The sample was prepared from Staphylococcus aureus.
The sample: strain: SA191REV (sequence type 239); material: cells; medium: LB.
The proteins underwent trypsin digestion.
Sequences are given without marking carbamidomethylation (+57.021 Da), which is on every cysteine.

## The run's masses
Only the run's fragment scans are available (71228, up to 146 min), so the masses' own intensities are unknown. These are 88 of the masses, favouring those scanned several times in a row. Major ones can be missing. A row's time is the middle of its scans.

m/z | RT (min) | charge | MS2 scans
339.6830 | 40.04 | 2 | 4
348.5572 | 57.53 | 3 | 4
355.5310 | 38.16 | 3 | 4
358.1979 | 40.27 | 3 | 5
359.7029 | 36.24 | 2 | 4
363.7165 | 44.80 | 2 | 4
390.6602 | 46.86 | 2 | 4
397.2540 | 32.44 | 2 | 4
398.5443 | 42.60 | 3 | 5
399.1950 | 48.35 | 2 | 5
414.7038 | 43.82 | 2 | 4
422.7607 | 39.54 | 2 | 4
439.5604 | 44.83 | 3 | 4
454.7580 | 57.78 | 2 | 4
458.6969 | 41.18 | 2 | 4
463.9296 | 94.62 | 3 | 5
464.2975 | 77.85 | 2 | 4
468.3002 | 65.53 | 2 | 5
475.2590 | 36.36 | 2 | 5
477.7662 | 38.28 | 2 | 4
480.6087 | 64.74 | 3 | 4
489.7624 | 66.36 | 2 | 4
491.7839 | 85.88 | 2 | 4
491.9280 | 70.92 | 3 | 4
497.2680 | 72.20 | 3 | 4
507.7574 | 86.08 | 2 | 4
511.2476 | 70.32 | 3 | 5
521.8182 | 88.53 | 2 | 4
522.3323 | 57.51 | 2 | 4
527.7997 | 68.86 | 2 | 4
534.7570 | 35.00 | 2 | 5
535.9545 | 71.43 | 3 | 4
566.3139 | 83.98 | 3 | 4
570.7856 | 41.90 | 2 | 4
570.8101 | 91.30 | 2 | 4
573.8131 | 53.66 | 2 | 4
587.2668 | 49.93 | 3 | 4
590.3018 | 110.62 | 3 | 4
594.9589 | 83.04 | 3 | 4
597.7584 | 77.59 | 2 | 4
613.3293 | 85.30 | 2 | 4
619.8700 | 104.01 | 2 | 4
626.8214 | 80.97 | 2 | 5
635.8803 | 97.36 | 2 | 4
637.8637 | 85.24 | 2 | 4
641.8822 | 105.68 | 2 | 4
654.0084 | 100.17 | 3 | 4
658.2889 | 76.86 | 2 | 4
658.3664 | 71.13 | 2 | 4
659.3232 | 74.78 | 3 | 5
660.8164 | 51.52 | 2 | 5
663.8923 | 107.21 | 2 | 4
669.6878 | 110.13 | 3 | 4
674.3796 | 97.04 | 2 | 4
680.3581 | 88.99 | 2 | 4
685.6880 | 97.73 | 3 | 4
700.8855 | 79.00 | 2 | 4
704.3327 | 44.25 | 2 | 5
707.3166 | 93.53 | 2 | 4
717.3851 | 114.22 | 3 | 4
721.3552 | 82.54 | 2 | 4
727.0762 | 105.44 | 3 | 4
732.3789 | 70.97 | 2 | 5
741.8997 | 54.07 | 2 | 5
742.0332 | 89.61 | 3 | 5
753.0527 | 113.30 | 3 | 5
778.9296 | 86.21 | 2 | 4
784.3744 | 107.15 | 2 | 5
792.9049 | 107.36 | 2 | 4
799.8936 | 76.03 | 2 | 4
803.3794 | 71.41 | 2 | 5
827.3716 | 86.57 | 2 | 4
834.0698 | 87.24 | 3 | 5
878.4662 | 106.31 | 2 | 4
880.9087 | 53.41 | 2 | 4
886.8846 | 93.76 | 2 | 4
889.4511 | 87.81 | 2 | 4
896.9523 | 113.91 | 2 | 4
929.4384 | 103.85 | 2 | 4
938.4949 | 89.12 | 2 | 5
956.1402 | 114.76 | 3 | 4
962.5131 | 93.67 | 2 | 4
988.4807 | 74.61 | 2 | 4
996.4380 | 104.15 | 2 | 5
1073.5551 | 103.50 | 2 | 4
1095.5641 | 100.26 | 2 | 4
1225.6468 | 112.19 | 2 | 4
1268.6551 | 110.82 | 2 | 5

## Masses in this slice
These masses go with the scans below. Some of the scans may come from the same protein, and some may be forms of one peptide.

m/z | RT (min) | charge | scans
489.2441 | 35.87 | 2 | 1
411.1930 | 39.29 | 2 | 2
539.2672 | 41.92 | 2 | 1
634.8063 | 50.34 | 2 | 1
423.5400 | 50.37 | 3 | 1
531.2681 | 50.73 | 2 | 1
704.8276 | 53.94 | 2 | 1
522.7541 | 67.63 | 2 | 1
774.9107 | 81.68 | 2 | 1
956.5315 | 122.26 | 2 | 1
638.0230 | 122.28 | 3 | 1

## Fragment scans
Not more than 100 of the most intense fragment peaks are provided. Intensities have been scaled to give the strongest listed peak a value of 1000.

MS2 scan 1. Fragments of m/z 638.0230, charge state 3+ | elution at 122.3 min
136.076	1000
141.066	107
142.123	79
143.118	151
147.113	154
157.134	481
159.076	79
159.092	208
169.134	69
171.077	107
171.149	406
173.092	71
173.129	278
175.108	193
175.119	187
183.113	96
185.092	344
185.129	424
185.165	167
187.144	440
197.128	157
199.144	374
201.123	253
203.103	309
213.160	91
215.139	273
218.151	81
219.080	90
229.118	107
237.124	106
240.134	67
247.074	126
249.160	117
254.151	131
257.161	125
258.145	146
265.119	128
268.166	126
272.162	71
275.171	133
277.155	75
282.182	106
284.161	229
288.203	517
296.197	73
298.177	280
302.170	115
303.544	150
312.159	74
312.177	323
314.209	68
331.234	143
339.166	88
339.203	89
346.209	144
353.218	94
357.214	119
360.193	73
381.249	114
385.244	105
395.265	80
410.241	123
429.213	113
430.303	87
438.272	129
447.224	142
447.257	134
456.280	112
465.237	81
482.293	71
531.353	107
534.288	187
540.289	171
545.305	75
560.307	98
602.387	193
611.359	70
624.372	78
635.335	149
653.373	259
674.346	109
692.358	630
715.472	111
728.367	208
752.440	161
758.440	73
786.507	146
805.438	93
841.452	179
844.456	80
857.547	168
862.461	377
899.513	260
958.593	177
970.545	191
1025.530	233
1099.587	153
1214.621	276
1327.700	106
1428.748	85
Explained peaks: y1 +R at 175.119 | y2 +L at 288.203 | y4 +HD at 540.289 | y5 +I at 653.373 | y6 +V at 752.440 | y7 +F at 899.513 | y8 +A at 970.545 | y9 +E at 1099.587 | y10 +D at 1214.621 | y11 +L at 1327.700 | y12 +T at 1428.748 | b2 +AL at 185.129 | b4-H2O at 353.218 | a2 at 157.134
Potential peptides:
#1 ALVSITLDEAFVIHDLR, very strong
Source protein: Putative septation protein SpoVG (spoVG, Q99WA5)
Probably mixed in: TTLTAAIATVLAK (2+), giving y1 at 147.113 | b2 at 203.103 | y2 at 218.151 | y3 at 331.234 | y4 at 430.303 | y5 at 531.353 | y6 at 602.387 | y7 at 715.472 | y8 at 786.507 | y9 at 857.547 | y10 at 958.593

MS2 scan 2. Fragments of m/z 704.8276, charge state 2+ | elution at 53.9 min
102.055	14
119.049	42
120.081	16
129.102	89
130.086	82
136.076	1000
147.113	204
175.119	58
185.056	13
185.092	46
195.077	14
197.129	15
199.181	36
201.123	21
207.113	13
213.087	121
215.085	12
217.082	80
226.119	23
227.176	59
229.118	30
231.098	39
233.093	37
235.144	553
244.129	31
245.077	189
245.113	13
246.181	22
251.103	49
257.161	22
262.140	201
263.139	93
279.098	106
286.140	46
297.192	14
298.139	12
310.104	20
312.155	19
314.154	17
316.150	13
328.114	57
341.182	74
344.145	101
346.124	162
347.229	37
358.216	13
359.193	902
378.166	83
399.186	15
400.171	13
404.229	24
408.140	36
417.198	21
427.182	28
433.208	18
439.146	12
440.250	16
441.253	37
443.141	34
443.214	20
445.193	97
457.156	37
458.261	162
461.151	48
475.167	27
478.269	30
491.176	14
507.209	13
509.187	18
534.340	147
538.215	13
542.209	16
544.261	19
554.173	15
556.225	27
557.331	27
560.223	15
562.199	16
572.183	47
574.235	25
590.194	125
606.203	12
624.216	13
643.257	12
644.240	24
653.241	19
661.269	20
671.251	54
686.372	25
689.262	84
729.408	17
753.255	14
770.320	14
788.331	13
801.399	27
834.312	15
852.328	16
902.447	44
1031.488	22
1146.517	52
Explained peaks: y1 +K at 147.113 | y2 +D at 262.140 | y3 +P at 359.193 | y4 +V at 458.261 | y5 +V at 557.331 | y6 +E at 686.372 | y7 +D at 801.399 | y8 +T at 902.447 | y9 +E at 1031.488 | y10 +D at 1146.517 | b2 +VY at 263.139 | b3 +D at 378.166 | b4 +E at 507.209 | b7 +TDE at 852.328 | y1-H2O at 129.102 | y1-NH3 at 130.086 | y2-H2O at 244.129 | y2-NH3 at 245.113 | y3-H2O at 341.182 | y4-H2O at 440.250 | y8-NH3^2+ at 443.214 | b7-H2O at 834.312 | a2 at 235.144 | int(PD-CO) at 185.092 | int(VP) at 197.129 | int(EV-CO) at 201.123 | int(PD) at 213.087 | int(TD) at 217.082 | int(EV) at 229.118 | int(ET) at 231.098 | int(DE) at 245.077 | int(YD-CO) at 251.103 | int(YD) at 279.098 | int(VPD) at 312.155 | int(DET-H2O) at 328.114 | int(DEV) at 344.145 | int(DET) at 346.124 | int(YDE) at 408.140 | int(TDEV) at 445.193 | int(DETD) at 461.151 | int(ETDE) at 475.167 | int(YDET) at 509.187 | imm. E at 102.055 | imm. Y at 136.076
Potential peptides:
#1 VYDETDEVVPDK, very strong
Source protein: Putative septation protein SpoVG (spoVG, Q99WA5)

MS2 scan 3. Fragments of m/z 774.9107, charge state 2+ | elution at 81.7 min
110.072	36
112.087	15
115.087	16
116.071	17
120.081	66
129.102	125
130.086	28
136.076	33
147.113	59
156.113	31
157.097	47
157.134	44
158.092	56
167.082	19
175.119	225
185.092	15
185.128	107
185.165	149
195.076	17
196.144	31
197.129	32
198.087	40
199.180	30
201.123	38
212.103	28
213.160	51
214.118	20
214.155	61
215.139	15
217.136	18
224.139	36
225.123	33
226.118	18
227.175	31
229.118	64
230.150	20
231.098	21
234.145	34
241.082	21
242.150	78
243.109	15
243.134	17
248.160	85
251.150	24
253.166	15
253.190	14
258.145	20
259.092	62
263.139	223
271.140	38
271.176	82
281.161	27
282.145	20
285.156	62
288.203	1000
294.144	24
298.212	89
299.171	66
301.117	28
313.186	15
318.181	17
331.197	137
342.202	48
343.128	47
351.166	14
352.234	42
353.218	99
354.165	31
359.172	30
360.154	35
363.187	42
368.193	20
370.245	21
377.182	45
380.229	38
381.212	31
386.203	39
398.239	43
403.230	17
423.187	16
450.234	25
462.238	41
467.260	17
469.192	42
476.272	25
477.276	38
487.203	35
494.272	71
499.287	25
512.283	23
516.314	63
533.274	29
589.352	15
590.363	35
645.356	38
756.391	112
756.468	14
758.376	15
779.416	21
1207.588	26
Explained peaks: y1 +K at 147.113 | y2 +S at 234.145 | y3 +P at 331.197 | y4 +M at 462.238 | y5 +A at 533.274 | y7 +FV at 779.416 | b2 +VI at 213.160 | b3 +E at 342.202 | y1-H2O at 129.102 | y1-NH3 at 130.086 | y3-H2O at 313.186 | b4-H2O at 381.212 | a2 at 185.165 | imm. F at 120.081
Potential peptides:
#1 VIEGNSGLFVAMPSK, strong
Source protein: Putative septation protein SpoVG (spoVG, Q99WA5)

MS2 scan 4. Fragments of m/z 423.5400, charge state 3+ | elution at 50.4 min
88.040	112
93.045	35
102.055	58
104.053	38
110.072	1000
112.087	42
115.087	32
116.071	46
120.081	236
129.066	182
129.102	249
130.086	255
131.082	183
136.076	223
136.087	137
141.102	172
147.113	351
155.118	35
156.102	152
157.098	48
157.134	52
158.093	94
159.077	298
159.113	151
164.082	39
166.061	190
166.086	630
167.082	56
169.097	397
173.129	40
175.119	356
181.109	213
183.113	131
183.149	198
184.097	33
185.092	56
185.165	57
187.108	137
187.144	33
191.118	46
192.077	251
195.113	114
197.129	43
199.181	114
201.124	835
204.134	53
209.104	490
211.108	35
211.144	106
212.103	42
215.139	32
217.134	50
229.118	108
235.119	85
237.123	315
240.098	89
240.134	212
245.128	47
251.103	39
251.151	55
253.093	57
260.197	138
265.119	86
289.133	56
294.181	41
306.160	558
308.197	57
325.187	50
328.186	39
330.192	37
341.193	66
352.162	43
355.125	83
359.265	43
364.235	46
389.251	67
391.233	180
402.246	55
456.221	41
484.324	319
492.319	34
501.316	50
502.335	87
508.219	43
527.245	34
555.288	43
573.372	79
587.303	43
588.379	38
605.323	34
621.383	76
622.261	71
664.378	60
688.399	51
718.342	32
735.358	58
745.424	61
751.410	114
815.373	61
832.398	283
Explained peaks: y1 +R at 175.119 | y2 +M at 306.160 | y4 +SD at 508.219 | y5 +N at 622.261 | y7 +PI at 832.398 | b2 +DI at 229.118 | y1-NH3 at 158.093 | y2-NH3 at 289.133 | y7-NH3 at 815.373 | b2-H2O at 211.108 | a1 at 88.040 | a2 at 201.124 | int(PIN) at 325.187 | int(PINSD) at 527.245 | imm. M at 104.053 | imm. H at 110.072 | imm. R-NH3 at 112.087
Potential peptides:
#1 DIAHPINSDMR, very strong
Source protein: Putative septation protein SpoVG (spoVG, Q99WA5)

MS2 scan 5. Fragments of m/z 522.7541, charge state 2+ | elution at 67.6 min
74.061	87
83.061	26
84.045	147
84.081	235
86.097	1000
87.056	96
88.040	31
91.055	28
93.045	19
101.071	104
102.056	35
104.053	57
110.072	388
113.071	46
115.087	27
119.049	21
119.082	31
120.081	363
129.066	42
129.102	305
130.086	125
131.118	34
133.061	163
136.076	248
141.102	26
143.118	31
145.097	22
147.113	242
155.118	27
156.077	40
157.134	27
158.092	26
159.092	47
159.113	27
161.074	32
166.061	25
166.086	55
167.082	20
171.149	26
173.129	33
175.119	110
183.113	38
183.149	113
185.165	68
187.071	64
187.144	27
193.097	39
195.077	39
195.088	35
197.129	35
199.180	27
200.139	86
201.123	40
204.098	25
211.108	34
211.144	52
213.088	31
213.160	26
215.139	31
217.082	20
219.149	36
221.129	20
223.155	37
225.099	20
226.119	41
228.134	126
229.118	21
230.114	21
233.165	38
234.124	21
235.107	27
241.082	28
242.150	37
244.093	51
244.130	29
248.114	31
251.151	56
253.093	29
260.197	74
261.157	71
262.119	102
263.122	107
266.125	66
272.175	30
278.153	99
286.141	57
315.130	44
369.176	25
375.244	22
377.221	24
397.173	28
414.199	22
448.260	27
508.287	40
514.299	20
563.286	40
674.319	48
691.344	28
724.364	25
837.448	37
Explained peaks: y1 +K at 147.113 | y2 +M at 278.153 | y3 +V at 377.221 | y4 +A at 448.260 | y5 +D at 563.286 | y6 +Q at 691.344 | b2 +[-17.0265]-QE at 241.082 | y1-H2O at 129.102 | y1-NH3 at 130.086 | y6-NH3 at 674.319 | a1 at 84.045 | a2 at 213.088 | int(DAV) at 286.141 | int(QDA) at 315.130 | int(QDAV) at 414.199 | imm. K-NH3 at 84.081 | imm. L/I at 86.097 | imm. D at 88.040 | imm. Q at 101.071 | imm. E at 102.056 | imm. M at 104.053
Potential peptides:
#1 [-17.0265]-QEIQDAVMK, very strong
Source protein: Putative septation protein SpoVG (spoVG, Q99WA5)

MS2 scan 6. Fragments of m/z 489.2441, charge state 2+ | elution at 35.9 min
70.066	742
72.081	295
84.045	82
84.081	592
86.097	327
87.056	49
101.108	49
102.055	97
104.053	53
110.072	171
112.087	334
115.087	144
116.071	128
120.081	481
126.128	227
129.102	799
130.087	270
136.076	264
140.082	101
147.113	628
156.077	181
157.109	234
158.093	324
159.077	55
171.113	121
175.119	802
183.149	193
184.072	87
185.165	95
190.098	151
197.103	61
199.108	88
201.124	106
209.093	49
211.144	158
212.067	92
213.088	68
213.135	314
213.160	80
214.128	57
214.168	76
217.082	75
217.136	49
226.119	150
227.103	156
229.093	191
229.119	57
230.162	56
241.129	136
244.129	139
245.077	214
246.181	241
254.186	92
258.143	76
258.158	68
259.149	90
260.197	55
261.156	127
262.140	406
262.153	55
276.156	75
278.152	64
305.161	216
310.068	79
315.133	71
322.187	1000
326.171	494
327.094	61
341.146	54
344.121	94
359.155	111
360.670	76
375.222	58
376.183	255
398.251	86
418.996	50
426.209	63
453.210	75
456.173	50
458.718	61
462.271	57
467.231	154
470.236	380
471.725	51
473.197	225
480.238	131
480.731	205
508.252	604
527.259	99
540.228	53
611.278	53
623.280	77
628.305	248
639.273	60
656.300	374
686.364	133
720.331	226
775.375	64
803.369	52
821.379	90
Explained peaks: y1 +R at 175.119 | y2 +F at 322.187 | y4 +GE at 508.252 | y5 +D at 623.280 | y6 +P at 720.331 | y6^2+ at 360.670 | y7 +T at 821.379 | b2 +RT at 258.158 | b4 +PD at 470.236 | b5 +G at 527.259 | b6 +E at 656.300 | b7 +F at 803.369 | y1-H2O at 157.109 | y1-NH3 at 158.093 | y2-NH3 at 305.161 | b2-NH3 at 241.129 | b4-NH3 at 453.210 | b6-NH3 at 639.273 | a2 at 230.162 | a6 at 628.305 | a7 at 775.375 | prec-H2O^2+ at 480.238 | prec-NH3^2+ at 480.731 | imm. P at 70.066 | imm. E-H2O at 84.045 | imm. E at 102.055 | imm. R-NH3 at 112.087 | imm. F at 120.081
Potential peptides:
#1 RTPDGEFR, very strong
Source protein: Putative septation protein SpoVG (spoVG, Q99WA5)

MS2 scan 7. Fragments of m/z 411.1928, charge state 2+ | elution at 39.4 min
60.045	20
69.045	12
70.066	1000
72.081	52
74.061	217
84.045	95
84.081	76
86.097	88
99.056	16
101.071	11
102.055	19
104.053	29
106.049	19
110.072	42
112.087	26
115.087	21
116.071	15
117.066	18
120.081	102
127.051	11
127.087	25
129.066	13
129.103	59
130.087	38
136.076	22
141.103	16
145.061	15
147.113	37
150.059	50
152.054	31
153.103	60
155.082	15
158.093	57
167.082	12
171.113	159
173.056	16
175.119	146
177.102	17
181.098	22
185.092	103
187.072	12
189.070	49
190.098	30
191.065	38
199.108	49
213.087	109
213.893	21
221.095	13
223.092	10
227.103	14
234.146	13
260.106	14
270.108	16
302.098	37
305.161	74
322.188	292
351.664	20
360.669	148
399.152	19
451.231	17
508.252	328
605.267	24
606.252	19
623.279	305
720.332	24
Against scan 6, the neutral mass is about 156.10 Da lighter. Shared peaks include that scan's y1, y2, y4, y5, y6 and y6^2+.
Explained peaks: y1 +R at 175.119 | y2 +F at 322.188 | y3 +E at 451.231 | y4 +G at 508.252 | y5 +D at 623.279 | y6 +P at 720.332 | y6^2+ at 360.669 | b2 +TP at 199.108 | y1-NH3 at 158.093 | y2-NH3 at 305.161 | y5-H2O at 605.267 | y5-NH3 at 606.252 | y6-H2O^2+ at 351.664 | b2-H2O at 181.098 | a1 at 74.061 | a2 at 171.113 | int(DG-CO) at 145.061 | int(DG) at 173.056 | int(PD-CO) at 185.092 | int(GE) at 187.072 | int(PD) at 213.087 | int(PDG) at 270.108 | int(DGE) at 302.098 | int(PDGE) at 399.152 | imm. P at 70.066 | imm. E-H2O at 84.045 | imm. E at 102.055 | imm. R-NH3 at 112.087 | imm. F at 120.081
Potential peptides:
#1 TPDGEFR, very strong
Source protein: Putative septation protein SpoVG (spoVG, Q99WA5)

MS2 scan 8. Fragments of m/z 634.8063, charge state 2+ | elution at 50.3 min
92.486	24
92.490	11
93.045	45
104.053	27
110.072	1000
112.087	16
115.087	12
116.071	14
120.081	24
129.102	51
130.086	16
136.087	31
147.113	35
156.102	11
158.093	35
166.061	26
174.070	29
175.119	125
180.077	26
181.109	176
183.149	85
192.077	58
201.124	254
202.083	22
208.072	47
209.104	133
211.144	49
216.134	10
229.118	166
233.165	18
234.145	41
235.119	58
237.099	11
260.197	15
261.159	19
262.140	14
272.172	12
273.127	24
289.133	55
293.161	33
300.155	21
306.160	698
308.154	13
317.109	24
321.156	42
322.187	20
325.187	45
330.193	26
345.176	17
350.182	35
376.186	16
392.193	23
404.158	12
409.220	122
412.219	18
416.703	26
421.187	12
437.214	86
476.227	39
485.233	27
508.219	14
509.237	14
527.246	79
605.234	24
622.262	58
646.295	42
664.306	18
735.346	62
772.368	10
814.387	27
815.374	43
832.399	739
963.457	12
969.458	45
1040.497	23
The same neutral mass as scan 4, at another charge and at about the same time. The peaks in common include scan 4's b2, y1, y2, y4, y5 and y7.
Explained peaks: y1 +R at 175.119 | y2 +M at 306.160 | y3 +D at 421.187 | y4 +S at 508.219 | y5 +N at 622.262 | y6 +I at 735.346 | y7 +P at 832.399 | y7^2+ at 416.703 | y8 +H at 969.458 | y8^2+ at 485.233 | y9 +A at 1040.497 | b2 +DI at 229.118 | b3 +A at 300.155 | b4 +H at 437.214 | b9 at 963.457 | y1-NH3 at 158.093 | y2-NH3 at 289.133 | y3-NH3 at 404.158 | y5-NH3 at 605.234 | y7-H2O at 814.387 | y7-NH3 at 815.374 | y8-H2O^2+ at 476.227 | a2 at 201.124 | a4 at 409.220 | int(AH-CO) at 181.109 | int(PI-CO) at 183.149 | int(NS) at 202.083 | int(AH) at 209.104 | int(PI) at 211.144 | int(HP) at 235.119 | int(NSD) at 317.109 | int(IAH) at 322.187 | int(PIN) at 325.187 | int(PINS) at 412.219 | int(PINSD) at 527.246 | imm. M at 104.053 | imm. H at 110.072 | imm. R-NH3 at 112.087
Potential peptides:
#1 DIAHPINSDMR, very strong
Source protein: Putative septation protein SpoVG (spoVG, Q99WA5)

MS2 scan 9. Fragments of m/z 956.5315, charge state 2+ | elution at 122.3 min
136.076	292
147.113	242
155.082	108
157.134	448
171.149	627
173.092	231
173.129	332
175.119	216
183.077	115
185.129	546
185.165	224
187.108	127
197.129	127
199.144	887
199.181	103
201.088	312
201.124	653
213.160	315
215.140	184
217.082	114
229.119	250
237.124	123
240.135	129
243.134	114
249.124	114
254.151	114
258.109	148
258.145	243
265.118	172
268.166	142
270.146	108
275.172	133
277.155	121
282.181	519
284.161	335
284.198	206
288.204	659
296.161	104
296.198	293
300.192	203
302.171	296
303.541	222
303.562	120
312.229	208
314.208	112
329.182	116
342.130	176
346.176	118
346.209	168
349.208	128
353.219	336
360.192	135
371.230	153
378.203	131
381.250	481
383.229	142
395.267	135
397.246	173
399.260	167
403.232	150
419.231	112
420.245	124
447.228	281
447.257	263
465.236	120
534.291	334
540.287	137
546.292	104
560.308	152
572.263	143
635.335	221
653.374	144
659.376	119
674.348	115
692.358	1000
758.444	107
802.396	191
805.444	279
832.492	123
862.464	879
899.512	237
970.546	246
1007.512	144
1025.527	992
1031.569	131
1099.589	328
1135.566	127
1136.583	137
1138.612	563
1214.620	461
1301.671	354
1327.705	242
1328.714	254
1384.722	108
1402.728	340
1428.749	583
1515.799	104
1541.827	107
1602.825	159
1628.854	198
The same neutral mass as scan 1, at another charge and at about the same time. Recurring here: that scan's y4, y5, y7, y8, y9, y10, y11 and y12.
Explained peaks: y1 +R at 175.119 | y2 +L at 288.204 | y3 +D at 403.232 | y4 +H at 540.287 | y5 +I at 653.374 | y7 +FV at 899.512 | y8 +A at 970.546 | y9 +E at 1099.589 | y10 +D at 1214.620 | y11 +L at 1327.705 | y12 +T at 1428.749 | y13 +I at 1541.827 | y14 +S at 1628.854 | b2 +AL at 185.129 | b3 +V at 284.198 | b4 +S at 371.230 | b4-H2O at 353.219 | a2 at 157.134 | int(LVS-H2O) at 282.181 | int(SIT-H2O) at 284.161 | int(LVS) at 300.192 | int(SIT) at 302.171 | y11 iso1 at 1328.714
Potential peptides:
#1 ALVSITLDEAFVIHDLR, very strong
Source protein: Putative septation protein SpoVG (spoVG, Q99WA5)

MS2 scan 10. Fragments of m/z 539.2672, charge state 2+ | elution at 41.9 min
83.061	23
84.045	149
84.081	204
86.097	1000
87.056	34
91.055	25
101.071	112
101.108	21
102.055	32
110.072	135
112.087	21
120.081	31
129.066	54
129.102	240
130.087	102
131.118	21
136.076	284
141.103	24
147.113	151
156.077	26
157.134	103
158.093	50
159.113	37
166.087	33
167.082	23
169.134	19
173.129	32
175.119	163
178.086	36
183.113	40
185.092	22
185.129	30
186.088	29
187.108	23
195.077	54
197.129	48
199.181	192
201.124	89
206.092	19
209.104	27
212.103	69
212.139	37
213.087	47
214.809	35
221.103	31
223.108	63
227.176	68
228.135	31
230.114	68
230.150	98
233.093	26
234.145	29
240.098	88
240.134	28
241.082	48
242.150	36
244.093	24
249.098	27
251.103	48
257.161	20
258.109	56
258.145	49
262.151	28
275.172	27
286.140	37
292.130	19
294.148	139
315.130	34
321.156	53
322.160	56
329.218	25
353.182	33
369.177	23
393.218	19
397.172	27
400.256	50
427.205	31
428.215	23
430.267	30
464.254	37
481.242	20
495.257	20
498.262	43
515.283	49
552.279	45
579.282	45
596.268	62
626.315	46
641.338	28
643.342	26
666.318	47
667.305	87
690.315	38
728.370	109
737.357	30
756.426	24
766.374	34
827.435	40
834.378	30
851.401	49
Explained peaks: y1 +K at 147.113 | y2 +M[+15.9949] at 294.148 | y3 +V at 393.218 | y4 +A at 464.254 | y5 +D at 579.282 | b2 +QE at 258.109 | y1-H2O at 129.102 | y1-NH3 at 130.087 | y2-CH4SO at 230.150 | y3-CH4SO at 329.218 | y4-CH4SO at 400.256 | y5-CH4SO at 515.283 | y6-CH4SO at 643.342 | y6-NH3 at 690.315 | y7-CH4SO at 756.426 | b2-H2O at 240.098 | b2-NH3 at 241.082 | b3-H2O at 353.182 | b4-H2O at 481.242 | b5-H2O at 596.268 | b6-H2O at 667.305 | b7-H2O at 766.374 | a1 at 101.071 | a2 at 230.114 | int(DAV) at 286.140 | int(QDA) at 315.130 | int(IQDA) at 428.215 | imm. E-H2O at 84.045 | imm. K-NH3 at 84.081 | imm. L/I at 86.097 | imm. K at 101.108 | imm. E at 102.055
Potential peptides:
#1 QEIQDAVM[+15.9949]K, very strong
Source protein: Putative septation protein SpoVG (spoVG, Q99WA5)
Probably mixed in: ILNANGGYQK (2+), giving b2 at 227.176 | y2 at 275.172 | y4 at 495.257 | y5 at 552.279 | y6 at 666.318 | y7 at 737.357 | y8 at 851.401

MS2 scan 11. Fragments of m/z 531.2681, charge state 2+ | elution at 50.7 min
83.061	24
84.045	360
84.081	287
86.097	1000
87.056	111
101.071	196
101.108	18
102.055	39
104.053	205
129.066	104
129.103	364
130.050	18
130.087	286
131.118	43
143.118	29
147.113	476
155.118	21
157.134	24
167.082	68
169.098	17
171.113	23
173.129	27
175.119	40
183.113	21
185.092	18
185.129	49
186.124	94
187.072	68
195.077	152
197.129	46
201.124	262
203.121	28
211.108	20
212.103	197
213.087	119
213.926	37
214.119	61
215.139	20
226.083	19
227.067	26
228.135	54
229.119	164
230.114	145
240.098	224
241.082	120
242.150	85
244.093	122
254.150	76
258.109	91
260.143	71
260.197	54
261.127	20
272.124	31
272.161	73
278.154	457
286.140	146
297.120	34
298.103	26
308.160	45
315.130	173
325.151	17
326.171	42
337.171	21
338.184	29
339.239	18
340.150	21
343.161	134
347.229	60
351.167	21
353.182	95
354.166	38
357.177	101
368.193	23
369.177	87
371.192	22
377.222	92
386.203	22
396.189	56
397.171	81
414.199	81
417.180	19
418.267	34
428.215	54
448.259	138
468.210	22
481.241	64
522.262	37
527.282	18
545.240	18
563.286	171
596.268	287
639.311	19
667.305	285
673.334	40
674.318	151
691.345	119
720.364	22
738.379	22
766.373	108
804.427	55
Against scan 10, the neutral mass is about 16.00 Da lighter. Recurring here: scan 10's b2 and y1. Moved by the same mass: scan 10's y2 to 278.154, y3 to 377.222, y4 to 448.259, y5 to 563.286.
Explained peaks: y1 +K at 147.113 | y2 +M at 278.154 | y3 +V at 377.222 | y4 +A at 448.259 | y5 +D at 563.286 | y6 +Q at 691.345 | y7 +I at 804.427 | b2 +QE at 258.109 | b3 +I at 371.192 | y1-H2O at 129.103 | y1-NH3 at 130.087 | y2-H2O at 260.143 | y2-NH3 at 261.127 | y6-H2O at 673.334 | y6-NH3 at 674.318 | y6-H2O^2+ at 337.171 | b2-H2O at 240.098 | b2-NH3 at 241.082 | b3-H2O at 353.182 | b3-NH3 at 354.166 | b4-H2O at 481.241 | b5-H2O at 596.268 | b6-H2O at 667.305 | b7-H2O at 766.373 | a1 at 101.071 | a2 at 230.114 | prec-H2O^2+ at 522.262 | int(AV-CO) at 143.118 | int(AV) at 171.113 | int(DA) at 187.072 | int(IQ) at 242.150 | int(QD) at 244.093 | int(DAV) at 286.140 | int(QDA) at 315.130 | int(IQD) at 357.177 | int(QDAV) at 414.199 | int(DAVM) at 417.180 | int(IQDA) at 428.215 | imm. E-H2O at 84.045 | imm. K-NH3 at 84.081 | imm. L/I at 86.097 | imm. K at 101.108 | imm. E at 102.055 | imm. M at 104.053
Potential peptides:
#1 QEIQDAVMK, very strong
Source protein: Putative septation protein SpoVG (spoVG, Q99WA5)

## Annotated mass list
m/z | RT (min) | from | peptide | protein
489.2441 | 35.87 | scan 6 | RTPDGEFR | spoVG
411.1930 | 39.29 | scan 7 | TPDGEFR | spoVG
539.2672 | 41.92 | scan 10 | QEIQDAVM[+15.9949]K | spoVG
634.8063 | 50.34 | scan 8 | DIAHPINSDMR | spoVG
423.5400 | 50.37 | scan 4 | DIAHPINSDMR | spoVG
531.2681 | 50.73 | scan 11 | QEIQDAVMK | spoVG
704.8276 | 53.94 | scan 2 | VYDETDEVVPDK | spoVG
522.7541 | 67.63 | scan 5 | [-17.0265]-QEIQDAVMK | spoVG
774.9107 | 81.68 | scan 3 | VIEGNSGLFVAMPSK | spoVG
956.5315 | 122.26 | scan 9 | ALVSITLDEAFVIHDLR | spoVG
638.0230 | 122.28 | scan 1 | ALVSITLDEAFVIHDLR | spoVG

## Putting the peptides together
- Scans 1, 2, 3, 4, 5, 6, 7, 8, 9, 10 and 11: 7 peptides of Putative septation protein SpoVG (spoVG, Q99WA5). These scans cover residues 19-90 of its 100 residues.